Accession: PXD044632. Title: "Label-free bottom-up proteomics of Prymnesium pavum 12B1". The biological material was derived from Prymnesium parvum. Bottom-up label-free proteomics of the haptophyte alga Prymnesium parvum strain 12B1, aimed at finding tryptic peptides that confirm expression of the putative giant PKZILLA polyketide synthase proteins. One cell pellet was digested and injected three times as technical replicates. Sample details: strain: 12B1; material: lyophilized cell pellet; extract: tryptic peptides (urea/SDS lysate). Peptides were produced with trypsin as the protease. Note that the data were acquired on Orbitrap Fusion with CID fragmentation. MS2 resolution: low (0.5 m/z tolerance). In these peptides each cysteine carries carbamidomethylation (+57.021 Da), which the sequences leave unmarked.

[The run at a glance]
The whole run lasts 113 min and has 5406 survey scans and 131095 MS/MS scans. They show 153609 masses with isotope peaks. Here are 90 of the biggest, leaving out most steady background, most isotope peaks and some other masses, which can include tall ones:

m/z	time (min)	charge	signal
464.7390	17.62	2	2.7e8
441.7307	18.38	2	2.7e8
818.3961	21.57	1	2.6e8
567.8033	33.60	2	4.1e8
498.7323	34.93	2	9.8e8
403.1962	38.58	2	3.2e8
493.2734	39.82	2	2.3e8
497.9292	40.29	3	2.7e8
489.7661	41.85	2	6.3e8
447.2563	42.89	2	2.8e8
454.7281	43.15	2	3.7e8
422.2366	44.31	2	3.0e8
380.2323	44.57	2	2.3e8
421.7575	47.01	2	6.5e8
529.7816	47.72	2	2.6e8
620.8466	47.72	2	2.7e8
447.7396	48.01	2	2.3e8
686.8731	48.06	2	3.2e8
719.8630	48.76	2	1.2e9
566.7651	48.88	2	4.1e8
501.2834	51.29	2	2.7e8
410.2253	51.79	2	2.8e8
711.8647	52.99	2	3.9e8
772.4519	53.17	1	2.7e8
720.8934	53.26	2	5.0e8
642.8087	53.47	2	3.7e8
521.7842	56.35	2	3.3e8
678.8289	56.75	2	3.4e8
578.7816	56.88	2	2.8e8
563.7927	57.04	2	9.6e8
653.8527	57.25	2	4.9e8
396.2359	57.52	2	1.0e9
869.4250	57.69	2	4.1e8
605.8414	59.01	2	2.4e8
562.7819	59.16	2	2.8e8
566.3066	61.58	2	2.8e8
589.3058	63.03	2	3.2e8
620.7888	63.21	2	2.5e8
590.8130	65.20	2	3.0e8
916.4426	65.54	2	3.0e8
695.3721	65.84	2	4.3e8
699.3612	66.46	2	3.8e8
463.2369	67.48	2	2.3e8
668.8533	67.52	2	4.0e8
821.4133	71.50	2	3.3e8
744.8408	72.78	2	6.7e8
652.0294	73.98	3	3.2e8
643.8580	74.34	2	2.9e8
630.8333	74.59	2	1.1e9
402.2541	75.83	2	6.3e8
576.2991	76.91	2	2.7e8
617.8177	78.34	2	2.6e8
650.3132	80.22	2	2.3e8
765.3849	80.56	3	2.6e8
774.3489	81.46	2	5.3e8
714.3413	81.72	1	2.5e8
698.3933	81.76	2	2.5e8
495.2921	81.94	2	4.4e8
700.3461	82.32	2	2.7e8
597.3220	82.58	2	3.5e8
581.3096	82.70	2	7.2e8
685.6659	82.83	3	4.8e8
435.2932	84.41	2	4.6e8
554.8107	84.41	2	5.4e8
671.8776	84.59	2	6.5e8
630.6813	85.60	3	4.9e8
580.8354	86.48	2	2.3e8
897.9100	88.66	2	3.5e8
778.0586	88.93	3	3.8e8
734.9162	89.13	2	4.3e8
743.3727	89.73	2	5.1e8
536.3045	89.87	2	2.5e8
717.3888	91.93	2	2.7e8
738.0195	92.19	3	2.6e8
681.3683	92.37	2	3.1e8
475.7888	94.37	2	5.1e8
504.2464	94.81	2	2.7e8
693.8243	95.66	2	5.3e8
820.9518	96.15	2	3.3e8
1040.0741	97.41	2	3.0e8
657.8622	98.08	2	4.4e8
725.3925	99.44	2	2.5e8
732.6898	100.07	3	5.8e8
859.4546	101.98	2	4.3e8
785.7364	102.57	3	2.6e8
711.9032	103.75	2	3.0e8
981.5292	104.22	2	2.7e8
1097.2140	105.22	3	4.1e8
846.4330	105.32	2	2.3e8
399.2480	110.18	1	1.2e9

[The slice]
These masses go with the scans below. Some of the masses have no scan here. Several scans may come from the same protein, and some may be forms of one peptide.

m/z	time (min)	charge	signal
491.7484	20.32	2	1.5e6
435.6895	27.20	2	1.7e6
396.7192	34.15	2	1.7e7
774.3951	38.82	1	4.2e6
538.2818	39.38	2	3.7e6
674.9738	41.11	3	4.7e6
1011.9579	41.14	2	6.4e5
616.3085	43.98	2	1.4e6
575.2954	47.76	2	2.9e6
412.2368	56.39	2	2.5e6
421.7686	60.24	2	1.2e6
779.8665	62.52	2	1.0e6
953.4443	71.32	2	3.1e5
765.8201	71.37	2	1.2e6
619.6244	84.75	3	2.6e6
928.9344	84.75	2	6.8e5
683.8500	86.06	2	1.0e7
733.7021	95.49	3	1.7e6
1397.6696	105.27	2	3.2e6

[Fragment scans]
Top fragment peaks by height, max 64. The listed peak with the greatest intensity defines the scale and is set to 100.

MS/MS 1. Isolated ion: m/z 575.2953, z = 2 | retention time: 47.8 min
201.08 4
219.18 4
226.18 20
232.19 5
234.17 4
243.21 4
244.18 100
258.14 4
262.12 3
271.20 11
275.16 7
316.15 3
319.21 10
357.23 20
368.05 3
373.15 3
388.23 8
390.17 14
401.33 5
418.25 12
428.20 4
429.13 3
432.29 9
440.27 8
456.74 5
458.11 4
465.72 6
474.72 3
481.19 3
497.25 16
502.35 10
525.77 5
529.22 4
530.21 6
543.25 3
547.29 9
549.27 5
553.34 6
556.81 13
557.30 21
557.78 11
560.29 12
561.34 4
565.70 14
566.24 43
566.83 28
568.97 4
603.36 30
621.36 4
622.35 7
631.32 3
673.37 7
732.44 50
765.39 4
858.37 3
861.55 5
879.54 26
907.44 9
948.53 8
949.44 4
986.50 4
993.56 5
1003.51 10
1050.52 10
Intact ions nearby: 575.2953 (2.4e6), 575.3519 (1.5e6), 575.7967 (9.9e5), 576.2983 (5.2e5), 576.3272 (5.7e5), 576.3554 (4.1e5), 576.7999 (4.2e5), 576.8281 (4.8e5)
Proposed sequence: VGNFETNLQK
Match confidence: confident
Close rivals: nothing close
Annotation:
243.21: a3
258.14: y2-17
271.20: b3
275.16: y2
388.23: y3
390.17: a4
401.33: b4-17
418.25: b4
440.27: y7(2+)
497.25: y8(2+)
502.35: y4
525.77: y9(2+)
529.22: b5-18
530.21: b5-17
547.29: b5
566.24: precursor-18(2+)
603.36: y5
631.32: b6-17
732.44: y6
858.37: b8-17
861.55: y7-18
879.54: y7
986.50: b9-17
993.56: y8
1003.51: b9
1050.52: y9

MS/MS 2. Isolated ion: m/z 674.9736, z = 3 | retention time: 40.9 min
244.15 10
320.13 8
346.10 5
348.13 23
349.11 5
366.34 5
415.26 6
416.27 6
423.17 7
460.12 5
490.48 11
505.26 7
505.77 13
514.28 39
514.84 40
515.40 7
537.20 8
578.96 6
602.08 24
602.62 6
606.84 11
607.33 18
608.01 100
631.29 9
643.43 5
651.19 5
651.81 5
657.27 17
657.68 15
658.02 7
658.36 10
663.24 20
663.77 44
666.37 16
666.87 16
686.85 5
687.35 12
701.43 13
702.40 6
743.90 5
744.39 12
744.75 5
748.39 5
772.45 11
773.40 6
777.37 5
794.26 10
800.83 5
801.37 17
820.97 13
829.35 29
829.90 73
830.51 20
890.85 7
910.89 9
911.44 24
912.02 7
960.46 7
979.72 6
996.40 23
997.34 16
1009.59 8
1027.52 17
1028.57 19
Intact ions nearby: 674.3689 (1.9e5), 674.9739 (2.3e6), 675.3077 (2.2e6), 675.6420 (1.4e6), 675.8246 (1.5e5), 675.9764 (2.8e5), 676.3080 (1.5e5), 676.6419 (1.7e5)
Proposed sequence: DSYGNNCGKPGTATENLPK
Match confidence: confident
Close rivals: nothing close
Annotation:
244.15: y2
348.13: b3-18
366.34: b3
423.17: b4
514.28: y10(2+)
537.20: b5
607.33: y12(2+)
608.01: y17(3+)
651.19: b6
686.85: y13(2+)
701.43: y6
702.40: y6 13C
743.90: y14(2+)
772.45: y7
773.40: y7 13C
794.26: b7-17
801.37: y15(2+)
829.90: y16(2+)
910.89: y17(2+)
996.40: b9
997.34: b9 13C
1009.59: y10-18
1027.52: y10

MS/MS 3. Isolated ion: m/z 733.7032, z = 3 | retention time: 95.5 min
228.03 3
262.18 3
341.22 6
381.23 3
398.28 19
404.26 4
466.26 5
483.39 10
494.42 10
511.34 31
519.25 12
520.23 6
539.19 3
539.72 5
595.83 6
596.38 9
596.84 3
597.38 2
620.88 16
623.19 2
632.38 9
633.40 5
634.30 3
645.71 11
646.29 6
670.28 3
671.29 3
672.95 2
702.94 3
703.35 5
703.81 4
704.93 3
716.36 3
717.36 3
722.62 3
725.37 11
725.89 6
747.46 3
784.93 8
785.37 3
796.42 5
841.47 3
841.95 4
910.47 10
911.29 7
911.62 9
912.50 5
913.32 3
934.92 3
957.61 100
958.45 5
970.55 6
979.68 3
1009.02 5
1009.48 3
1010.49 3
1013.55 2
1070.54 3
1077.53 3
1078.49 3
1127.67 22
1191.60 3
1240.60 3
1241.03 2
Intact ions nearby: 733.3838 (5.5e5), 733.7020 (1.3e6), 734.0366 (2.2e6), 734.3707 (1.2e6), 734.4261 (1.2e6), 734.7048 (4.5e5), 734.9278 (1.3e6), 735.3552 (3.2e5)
Proposed sequence: LAAIEGDHQAALVDYIDAASR
Match confidence: confident
Close rivals: nothing close
Annotation:
262.18: y2
398.28: y7(2+)
519.25: y5
595.83: b12(2+)
632.38: y6
645.71: b13(2+)
670.28: b7
702.94: b14(2+)
910.47: y8
911.29: y8 13C
1009.48: y9
1077.53: b11

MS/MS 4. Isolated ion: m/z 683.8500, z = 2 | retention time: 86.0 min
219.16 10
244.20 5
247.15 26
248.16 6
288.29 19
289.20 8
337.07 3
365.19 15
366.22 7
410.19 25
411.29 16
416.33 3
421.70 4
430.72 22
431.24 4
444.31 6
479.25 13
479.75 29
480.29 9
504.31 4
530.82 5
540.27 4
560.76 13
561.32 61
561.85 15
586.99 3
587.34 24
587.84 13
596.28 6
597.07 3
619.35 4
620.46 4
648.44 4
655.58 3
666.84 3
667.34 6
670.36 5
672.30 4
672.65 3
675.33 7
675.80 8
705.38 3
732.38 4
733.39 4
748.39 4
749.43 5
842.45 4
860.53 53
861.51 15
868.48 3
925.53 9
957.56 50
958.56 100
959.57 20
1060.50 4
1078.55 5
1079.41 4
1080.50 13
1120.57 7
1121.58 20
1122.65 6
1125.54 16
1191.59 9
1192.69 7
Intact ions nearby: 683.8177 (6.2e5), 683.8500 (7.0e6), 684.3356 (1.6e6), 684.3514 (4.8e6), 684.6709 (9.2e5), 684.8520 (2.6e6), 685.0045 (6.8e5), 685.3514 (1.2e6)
Proposed sequence: VFYPQLDTDIR
Match confidence: confident
Close rivals: nothing close
Annotation:
219.16: a2
247.15: b2
288.29: y2
410.19: b3
430.72: y7(2+)
479.25: a4 or y8(2+)
504.31: y4
560.76: y9(2+)
619.35: y5
732.38: y6
748.39: b6
842.45: y7-18
860.53: y7
861.51: y7 13C
957.56: y8
1120.57: y9

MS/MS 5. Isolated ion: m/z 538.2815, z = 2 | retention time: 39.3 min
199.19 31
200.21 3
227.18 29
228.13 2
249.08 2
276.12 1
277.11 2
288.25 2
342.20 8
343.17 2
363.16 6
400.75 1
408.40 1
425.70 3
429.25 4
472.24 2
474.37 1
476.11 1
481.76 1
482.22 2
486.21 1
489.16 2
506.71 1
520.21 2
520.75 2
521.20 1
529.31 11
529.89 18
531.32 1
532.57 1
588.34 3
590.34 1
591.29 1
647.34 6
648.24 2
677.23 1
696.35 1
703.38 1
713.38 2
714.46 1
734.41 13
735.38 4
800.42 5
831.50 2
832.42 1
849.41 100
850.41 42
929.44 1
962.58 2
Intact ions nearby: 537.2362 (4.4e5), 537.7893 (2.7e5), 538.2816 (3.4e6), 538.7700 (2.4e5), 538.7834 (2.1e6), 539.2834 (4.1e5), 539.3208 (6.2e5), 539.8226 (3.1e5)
Proposed sequence: LIDSGNLSEK
Match confidence: confident
Close rivals: nothing close
Annotation:
199.19: a2
227.18: b2
342.20: b3
363.16: y3
425.70: y8(2+)
429.25: b4
482.22: y9(2+)
529.31: precursor-18(2+)
647.34: y6
648.24: y6 13C
734.41: y7
735.38: y7 13C
800.42: b8
831.50: y8-18
849.41: y8
850.41: y8 13C
962.58: y9

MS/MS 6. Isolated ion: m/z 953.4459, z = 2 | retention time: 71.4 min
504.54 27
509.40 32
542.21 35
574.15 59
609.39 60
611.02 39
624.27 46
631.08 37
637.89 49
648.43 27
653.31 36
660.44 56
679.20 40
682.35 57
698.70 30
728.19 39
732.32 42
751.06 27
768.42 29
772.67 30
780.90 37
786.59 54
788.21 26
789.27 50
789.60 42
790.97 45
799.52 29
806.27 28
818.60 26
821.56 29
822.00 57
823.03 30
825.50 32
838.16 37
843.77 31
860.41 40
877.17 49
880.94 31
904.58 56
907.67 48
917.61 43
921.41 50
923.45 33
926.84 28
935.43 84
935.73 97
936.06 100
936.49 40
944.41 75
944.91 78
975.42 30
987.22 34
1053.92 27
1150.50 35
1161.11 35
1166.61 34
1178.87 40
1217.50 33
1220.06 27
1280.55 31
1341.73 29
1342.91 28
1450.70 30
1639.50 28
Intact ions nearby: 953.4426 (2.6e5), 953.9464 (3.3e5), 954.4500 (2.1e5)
Proposed sequence: IEITNSSWDAGTGEQAAR
Match confidence: probable
Close rivals: nothing close
Annotation:
574.15: y5
631.08: y6
732.32: y7
789.27: y8
860.41: y9
944.41: precursor-18(2+)
975.42: y10

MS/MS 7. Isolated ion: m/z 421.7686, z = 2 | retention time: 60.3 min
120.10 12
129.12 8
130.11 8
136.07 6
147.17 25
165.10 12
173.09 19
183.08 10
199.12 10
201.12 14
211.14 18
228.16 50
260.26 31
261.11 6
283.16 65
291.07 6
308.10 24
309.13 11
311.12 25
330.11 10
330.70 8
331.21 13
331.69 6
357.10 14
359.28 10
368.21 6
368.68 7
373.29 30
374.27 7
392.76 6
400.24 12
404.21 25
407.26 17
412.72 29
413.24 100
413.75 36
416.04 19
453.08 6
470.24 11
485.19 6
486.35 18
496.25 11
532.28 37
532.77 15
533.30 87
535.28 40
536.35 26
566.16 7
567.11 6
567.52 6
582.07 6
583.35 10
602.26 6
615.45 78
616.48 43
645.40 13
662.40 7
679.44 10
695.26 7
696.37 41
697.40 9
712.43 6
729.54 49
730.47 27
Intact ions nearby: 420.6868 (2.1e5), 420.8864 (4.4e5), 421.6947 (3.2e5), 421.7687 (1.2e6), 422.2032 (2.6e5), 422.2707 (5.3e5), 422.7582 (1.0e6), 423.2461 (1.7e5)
Proposed sequence: LNEILLK
Match confidence: possible
Close rivals: LNELIIK, possible
Annotation for the first candidate:
129.12: y1-18
130.11: y1-17
147.17: y1
211.14: b2-17
228.16: b2
260.26: y2
357.10: b3
373.29: y3
374.27: y3 13C
412.72: precursor-18(2+)
413.75: precursor-17(2+)
470.24: b4
486.35: y4
583.35: b5
615.45: y5
679.44: b6-17
696.37: b6
697.40: b6 13C
712.43: y6-17
729.54: y6
730.47: y6 13C

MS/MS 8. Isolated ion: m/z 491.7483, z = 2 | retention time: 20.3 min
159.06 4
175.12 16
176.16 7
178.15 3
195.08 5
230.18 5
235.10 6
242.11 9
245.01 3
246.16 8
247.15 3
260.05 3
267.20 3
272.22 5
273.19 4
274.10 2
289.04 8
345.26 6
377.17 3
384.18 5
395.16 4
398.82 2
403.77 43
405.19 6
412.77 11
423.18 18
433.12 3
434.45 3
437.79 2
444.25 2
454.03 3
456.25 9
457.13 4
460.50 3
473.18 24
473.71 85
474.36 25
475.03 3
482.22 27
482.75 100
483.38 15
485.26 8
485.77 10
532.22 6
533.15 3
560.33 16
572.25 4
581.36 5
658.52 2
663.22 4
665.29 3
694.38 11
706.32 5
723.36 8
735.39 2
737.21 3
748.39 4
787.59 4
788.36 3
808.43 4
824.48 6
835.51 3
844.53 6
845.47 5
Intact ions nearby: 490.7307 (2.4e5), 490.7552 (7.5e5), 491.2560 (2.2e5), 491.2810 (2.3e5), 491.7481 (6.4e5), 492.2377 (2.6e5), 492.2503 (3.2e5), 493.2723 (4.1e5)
Proposed sequence: ASTYSQVAR
Match confidence: confident
Close rivals: nothing close
Annotation:
159.06: b2
175.12: y1
242.11: b3-18
246.16: y2
260.05: b3
345.26: y3
395.16: a4
403.77: y7-18(2+)
405.19: b4-18
412.77: y7(2+)
423.18: b4
456.25: y4-17 or y8(2+)
473.18: y4
482.75: precursor-18(2+)
560.33: y5
706.32: y6-17
723.36: y6
808.43: b8
824.48: y7

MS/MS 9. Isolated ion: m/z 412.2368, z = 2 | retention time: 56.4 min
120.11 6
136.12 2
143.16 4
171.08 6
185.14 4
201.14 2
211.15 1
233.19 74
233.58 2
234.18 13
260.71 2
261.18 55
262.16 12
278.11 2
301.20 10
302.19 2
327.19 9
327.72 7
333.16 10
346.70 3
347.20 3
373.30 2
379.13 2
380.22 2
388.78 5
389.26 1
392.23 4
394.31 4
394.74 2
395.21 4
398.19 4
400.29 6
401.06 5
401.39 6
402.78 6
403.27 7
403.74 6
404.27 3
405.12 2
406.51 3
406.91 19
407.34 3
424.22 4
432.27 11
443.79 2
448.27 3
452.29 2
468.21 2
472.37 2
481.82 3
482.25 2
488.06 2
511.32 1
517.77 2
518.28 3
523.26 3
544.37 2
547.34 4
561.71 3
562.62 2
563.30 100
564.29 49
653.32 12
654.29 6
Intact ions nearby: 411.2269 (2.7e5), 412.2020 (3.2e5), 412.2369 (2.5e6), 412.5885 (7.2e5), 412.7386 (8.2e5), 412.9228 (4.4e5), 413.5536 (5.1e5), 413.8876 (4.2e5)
Proposed sequence: FIYVPGK
Match confidence: probable
Close rivals: nothing close
Annotation:
233.19: a2
261.18: b2
301.20: y3
400.29: y4
424.22: b3
523.26: b4
563.30: y5
564.29: y5 13C

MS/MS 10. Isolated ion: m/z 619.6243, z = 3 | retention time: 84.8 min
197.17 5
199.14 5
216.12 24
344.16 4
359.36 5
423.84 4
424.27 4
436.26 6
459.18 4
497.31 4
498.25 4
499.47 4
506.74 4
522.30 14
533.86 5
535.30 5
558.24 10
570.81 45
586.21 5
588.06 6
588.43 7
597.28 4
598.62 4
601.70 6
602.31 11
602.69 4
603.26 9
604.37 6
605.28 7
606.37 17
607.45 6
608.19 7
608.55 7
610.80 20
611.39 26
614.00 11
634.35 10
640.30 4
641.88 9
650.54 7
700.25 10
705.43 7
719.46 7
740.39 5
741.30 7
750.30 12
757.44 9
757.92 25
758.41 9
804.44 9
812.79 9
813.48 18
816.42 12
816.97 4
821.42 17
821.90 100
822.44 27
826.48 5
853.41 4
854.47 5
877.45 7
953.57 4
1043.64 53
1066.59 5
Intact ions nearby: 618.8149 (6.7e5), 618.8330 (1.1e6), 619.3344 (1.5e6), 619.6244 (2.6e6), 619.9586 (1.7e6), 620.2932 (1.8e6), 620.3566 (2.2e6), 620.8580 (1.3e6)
Proposed sequence: SQQDVEAMEHEVDVLK
Match confidence: probable
Close rivals: nothing close
Annotation:
199.14: b2-17
216.12: b2
344.16: b3
359.36: y3
459.18: b4
558.24: b5
614.00: precursor-18(3+)
650.54: y11(2+)
700.25: y12(2+)
740.39: b7-18
750.30: b13(2+)
757.44: y13(2+)
758.41: b7
821.42: y14(2+) or y7-18
822.44: y7-17

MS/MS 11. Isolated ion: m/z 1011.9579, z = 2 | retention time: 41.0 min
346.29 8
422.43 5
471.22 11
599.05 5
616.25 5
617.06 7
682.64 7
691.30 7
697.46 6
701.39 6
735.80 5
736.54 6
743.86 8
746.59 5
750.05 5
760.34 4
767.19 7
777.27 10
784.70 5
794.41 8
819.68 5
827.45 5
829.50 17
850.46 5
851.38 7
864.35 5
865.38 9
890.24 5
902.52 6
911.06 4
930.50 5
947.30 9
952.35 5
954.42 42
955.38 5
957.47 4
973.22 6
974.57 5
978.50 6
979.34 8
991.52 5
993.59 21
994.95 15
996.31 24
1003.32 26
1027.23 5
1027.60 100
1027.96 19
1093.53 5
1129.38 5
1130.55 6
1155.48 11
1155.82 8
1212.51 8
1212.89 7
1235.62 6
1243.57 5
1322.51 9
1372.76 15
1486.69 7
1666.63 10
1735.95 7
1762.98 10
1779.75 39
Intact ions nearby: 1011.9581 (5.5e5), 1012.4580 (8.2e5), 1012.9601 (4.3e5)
The same neutral mass as scan 2, at another charge and at about the same time. The peaks in common include scan 2's b9, y6, y10, y14(2+), y16(2+) and y17(2+).
Proposed sequence: DSYGNNCGKPGTATENLPK
Match confidence: confident
Close rivals: nothing close
Annotation:
471.22: y4
701.39: y6
743.86: y14(2+)
777.27: b15(2+)
794.41: b7-17
829.50: y16(2+)
851.38: b8-17
911.06: y17(2+)
930.50: y9
954.42: y18(2+)
978.50: b9-18
979.34: b9-17
996.31: b9
1027.60: y10
1093.53: b10
1155.48: y11
1212.51: y12
1322.51: b13
1372.76: y13
1486.69: y14
1666.63: b16
1779.75: b17

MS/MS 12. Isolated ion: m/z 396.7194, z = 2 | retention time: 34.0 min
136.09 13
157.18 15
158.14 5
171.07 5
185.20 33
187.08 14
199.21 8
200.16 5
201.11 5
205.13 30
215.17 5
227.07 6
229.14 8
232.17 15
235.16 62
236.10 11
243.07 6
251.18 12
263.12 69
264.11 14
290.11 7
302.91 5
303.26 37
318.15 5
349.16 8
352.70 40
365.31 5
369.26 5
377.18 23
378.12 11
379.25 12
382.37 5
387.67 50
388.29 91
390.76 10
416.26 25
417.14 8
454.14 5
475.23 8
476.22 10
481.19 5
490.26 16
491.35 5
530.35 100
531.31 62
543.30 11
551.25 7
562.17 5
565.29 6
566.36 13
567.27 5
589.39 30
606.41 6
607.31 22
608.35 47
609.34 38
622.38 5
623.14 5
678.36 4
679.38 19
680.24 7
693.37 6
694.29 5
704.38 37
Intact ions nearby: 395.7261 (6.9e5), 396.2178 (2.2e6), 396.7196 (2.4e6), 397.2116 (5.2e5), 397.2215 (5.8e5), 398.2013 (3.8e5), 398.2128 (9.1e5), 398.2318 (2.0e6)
Proposed sequence: VYNLAGR
Match confidence: confident
Close rivals: nothing close
Annotation:
136.09: imm. Y
157.18: y1-18
215.17: y2-17
232.17: y2
235.16: a2
263.12: b2
303.26: y3
349.16: a3
377.18: b3
387.67: precursor-18(2+)
416.26: y4
417.14: y4 13C
490.26: b4
491.35: b4 13C
530.35: y5
543.30: b5-18
693.37: y6

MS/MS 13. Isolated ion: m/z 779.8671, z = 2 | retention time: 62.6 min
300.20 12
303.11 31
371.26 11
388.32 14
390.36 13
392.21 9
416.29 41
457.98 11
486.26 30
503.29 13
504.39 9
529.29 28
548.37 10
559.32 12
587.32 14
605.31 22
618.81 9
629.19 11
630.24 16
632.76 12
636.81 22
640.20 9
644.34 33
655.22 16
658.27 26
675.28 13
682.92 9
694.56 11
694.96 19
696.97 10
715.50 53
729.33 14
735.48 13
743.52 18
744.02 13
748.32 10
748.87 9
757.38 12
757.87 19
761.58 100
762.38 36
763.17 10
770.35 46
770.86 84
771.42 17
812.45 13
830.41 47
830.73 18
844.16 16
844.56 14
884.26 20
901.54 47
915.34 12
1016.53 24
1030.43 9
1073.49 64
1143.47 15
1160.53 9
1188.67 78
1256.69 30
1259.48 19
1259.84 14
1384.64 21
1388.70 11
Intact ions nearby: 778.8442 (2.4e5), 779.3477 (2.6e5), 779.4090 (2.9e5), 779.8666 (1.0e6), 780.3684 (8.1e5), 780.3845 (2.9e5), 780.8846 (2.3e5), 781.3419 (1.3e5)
Proposed sequence: VAEADGDADADLLQR
Match confidence: confident
Close rivals: nothing close
Annotation:
300.20: b3
303.11: y2
371.26: b4
416.29: y3
486.26: b5
529.29: y4
630.24: y12(2+) or a7
640.20: b7-18
644.34: y5
658.27: b7
694.96: y13(2+)
715.50: y6
729.33: b8
770.86: precursor-18(2+)
812.45: y7-18
830.41: y7
844.16: b9
901.54: y8
915.34: b10
1016.53: y9
1030.43: b11
1073.49: y10
1143.47: b12
1188.67: y11
1256.69: b13
1259.48: y12
1384.64: b14
1388.70: y13

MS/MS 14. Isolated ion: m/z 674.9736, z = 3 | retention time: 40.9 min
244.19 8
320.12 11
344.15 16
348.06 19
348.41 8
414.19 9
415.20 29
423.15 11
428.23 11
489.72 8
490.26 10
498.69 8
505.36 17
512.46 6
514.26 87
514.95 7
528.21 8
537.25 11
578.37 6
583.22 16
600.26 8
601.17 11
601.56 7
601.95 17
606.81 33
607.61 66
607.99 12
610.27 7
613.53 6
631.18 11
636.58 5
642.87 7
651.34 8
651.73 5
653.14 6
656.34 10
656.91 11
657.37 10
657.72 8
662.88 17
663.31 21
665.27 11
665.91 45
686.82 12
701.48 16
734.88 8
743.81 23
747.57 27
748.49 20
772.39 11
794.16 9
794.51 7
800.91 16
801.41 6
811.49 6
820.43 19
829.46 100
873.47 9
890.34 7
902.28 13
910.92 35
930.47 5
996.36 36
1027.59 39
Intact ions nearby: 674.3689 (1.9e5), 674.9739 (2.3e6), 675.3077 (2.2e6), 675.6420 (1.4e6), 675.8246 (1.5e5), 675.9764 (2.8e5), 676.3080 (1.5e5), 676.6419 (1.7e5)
Same precursor as scan 2 and at about the same time. Shared peaks include that scan's y7, y10, y10(2+), y13(2+), y14(2+), y15(2+), y16(2+) and y17(2+).
Proposed sequence: DSYGNNCGKPGTATENLPK
Match confidence: confident
Close rivals: nothing close
Annotation:
244.19: y2
348.06: b3-18
423.15: b4
489.72: b9-18(2+)
498.69: b9(2+)
514.26: y10(2+)
537.25: b5
578.37: y11(2+)
600.26: y5
606.81: y12(2+)
651.34: b6
686.82: y13(2+)
701.48: y6
734.88: y14-18(2+)
743.81: y14(2+)
772.39: y7
800.91: y15(2+)
811.49: b7
829.46: y16(2+)
873.47: y8
890.34: b17(2+)
910.92: y17(2+)
930.47: y9
996.36: b9
1027.59: y10

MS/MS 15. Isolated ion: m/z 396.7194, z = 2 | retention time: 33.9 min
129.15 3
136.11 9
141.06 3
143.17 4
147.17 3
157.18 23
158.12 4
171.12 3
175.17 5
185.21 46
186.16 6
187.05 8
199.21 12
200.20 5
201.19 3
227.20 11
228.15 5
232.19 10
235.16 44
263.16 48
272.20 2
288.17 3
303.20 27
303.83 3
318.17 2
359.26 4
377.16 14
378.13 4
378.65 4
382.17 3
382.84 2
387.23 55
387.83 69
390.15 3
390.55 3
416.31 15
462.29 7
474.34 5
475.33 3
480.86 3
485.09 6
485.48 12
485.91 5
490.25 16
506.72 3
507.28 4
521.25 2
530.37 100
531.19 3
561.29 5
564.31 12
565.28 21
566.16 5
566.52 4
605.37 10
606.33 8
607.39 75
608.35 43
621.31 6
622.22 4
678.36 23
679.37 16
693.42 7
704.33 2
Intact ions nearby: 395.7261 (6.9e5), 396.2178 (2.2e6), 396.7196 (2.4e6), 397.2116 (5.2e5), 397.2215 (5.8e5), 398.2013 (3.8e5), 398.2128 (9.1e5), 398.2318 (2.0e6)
The same precursor as scan 12 and at about the same time. Recurring here: that scan's b2, b3, b4, y2, y3, y4, y5 and y6.
Proposed sequence: VYNLAGR
Match confidence: confident
Close rivals: nothing close
Annotation:
136.11: imm. Y
157.18: y1-18
175.17: y1
232.19: y2
235.16: a2
263.16: b2
303.20: y3
359.26: b3-18
377.16: b3
378.13: b3 13C
387.83: precursor-18(2+)
416.31: y4
462.29: a4
490.25: b4
530.37: y5
531.19: y5 13C
561.29: b5
693.42: y6

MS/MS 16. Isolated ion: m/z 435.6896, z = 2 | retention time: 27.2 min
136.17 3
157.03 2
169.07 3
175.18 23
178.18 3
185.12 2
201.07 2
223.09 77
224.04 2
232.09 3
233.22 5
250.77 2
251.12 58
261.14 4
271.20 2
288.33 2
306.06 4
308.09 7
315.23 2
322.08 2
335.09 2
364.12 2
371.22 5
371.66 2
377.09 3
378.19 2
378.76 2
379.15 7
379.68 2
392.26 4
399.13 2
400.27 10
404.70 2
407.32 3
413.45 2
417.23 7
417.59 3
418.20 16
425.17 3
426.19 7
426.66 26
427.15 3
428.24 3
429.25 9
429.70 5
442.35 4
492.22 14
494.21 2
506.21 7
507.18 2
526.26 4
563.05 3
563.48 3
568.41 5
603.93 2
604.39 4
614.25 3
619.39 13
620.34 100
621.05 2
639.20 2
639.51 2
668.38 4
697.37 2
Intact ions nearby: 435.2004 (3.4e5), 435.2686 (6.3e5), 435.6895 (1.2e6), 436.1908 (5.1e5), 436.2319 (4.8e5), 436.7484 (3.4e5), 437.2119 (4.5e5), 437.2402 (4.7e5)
Proposed sequence: SYGADAMR
Match confidence: confident
Close rivals: nothing close
Annotation:
136.17: imm. Y
175.18: y1
223.09: a2
251.12: b2
308.09: b3
379.15: b4
426.66: precursor-18(2+)
492.22: y4
494.21: b5
620.34: y6

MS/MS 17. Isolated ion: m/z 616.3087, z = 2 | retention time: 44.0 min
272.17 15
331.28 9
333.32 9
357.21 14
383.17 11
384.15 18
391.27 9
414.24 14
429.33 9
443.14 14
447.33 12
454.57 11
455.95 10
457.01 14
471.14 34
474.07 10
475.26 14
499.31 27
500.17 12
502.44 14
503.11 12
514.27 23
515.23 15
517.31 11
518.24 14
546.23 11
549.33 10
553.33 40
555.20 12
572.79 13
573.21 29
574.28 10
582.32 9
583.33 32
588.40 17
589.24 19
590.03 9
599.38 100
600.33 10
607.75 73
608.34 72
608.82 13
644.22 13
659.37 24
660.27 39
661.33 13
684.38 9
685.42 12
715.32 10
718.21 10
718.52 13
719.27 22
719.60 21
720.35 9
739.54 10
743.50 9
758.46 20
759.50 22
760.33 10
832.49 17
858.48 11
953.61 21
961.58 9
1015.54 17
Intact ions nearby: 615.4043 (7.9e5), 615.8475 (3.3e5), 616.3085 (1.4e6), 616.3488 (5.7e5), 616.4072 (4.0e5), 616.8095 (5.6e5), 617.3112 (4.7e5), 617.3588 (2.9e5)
Proposed sequence: AADSEVAADAIAK
Match confidence: probable
Close rivals: nothing close
Annotation:
331.28: y3
474.07: b5
499.31: y5-18
500.17: y5-18 13C
517.31: y5
555.20: b6-18
573.21: b6
574.28: b6 13C
588.40: y6
607.75: precursor-18(2+)
644.22: b7
659.37: y7
715.32: b8
758.46: y8

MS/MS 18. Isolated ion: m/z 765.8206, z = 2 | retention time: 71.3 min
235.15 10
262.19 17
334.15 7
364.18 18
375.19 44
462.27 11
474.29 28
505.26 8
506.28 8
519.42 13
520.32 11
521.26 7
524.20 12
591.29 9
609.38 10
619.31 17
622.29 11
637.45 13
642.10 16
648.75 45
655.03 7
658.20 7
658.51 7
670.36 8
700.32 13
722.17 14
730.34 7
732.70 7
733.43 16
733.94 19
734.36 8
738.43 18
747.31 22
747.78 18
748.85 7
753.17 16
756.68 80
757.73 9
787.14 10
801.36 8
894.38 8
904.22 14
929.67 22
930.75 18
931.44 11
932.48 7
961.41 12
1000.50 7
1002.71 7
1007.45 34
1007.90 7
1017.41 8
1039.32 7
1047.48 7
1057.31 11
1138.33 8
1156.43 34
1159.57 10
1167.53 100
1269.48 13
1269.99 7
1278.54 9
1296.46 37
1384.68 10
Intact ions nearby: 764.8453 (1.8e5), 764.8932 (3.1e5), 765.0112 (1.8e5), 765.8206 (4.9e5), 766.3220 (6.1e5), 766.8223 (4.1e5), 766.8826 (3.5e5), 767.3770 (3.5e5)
Proposed sequence: no reliable match

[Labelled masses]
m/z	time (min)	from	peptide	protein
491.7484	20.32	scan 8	ASTYSQVAR	Brix domain-containing protein (A0AB34JWQ9)
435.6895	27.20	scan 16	SYGADAMR	leucine--tRNA ligase (A0AB34JT32)
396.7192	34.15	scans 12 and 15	VYNLAGR	leucine--tRNA ligase (A0AB34JT32)
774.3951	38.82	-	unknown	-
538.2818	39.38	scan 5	LIDSGNLSEK	Protein kinase domain-containing protein (A0AB34JYU0)
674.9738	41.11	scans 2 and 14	DSYGNNCGKPGTATENLPK	Choline transporter-like protein (A0AB34J654)
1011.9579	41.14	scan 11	DSYGNNCGKPGTATENLPK	Choline transporter-like protein (A0AB34J654)
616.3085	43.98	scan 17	AADSEVAADAIAK	SecA DEAD-like N-terminal domain-containing protein (A0AB34IZQ0)
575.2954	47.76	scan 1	VGNFETNLQK	Protein kinase domain-containing protein (A0AB34JYU0)
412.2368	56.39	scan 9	FIYVPGK	leucine--tRNA ligase (A0AB34JT32)
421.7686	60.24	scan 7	LNEILLK (I or L uncertain)	SecA DEAD-like N-terminal domain-containing protein (A0AB34IZQ0)
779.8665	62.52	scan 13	VAEADGDADADLLQR	SecA DEAD-like N-terminal domain-containing protein (A0AB34IZQ0)
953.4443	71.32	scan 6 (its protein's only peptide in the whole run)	IEITNSSWDAGTGEQAAR	Dynein regulatory complex protein 12 (A0AB34IQ75) (rests on one peptide)
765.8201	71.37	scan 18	unknown	-
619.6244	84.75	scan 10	SQQDVEAMEHEVDVLK	Protein kinase domain-containing protein (A0AB34JYU0)
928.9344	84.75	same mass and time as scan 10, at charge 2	SQQDVEAMEHEVDVLK	Protein kinase domain-containing protein (A0AB34JYU0)
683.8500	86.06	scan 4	VFYPQLDTDIR	Choline transporter-like protein (A0AB34J654)
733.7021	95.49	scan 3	LAAIEGDHQAALVDYIDAASR	leucine--tRNA ligase (A0AB34JT32)
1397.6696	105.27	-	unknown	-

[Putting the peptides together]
- Scans 1, 5 and 10: 3 peptides of Protein kinase domain-containing protein (AB1Y20_020894, A0AB34JYU0). These scans cover residues 6-15, 48-63 and 106-115 of its 118 residues.
- Scans 2, 4, 11 and 14: 2 peptides of Choline transporter-like protein (AB1Y20_005572, A0AB34J654). These scans cover residues 61-90 of its 743 residues.
- Scans 3, 9, 12, 15 and 16: 4 peptides of leucine--tRNA ligase (AB1Y20_018897, A0AB34JT32). These scans cover residues 373-393, 720-727, 757-763 and 912-918 of its 926 residues.
- Scans 7, 13 and 17: 3 peptides of SecA DEAD-like N-terminal domain-containing protein (AB1Y20_006905, A0AB34IZQ0). These scans cover residues 280-292, 471-485 and 1284-1290 of its 2180 residues.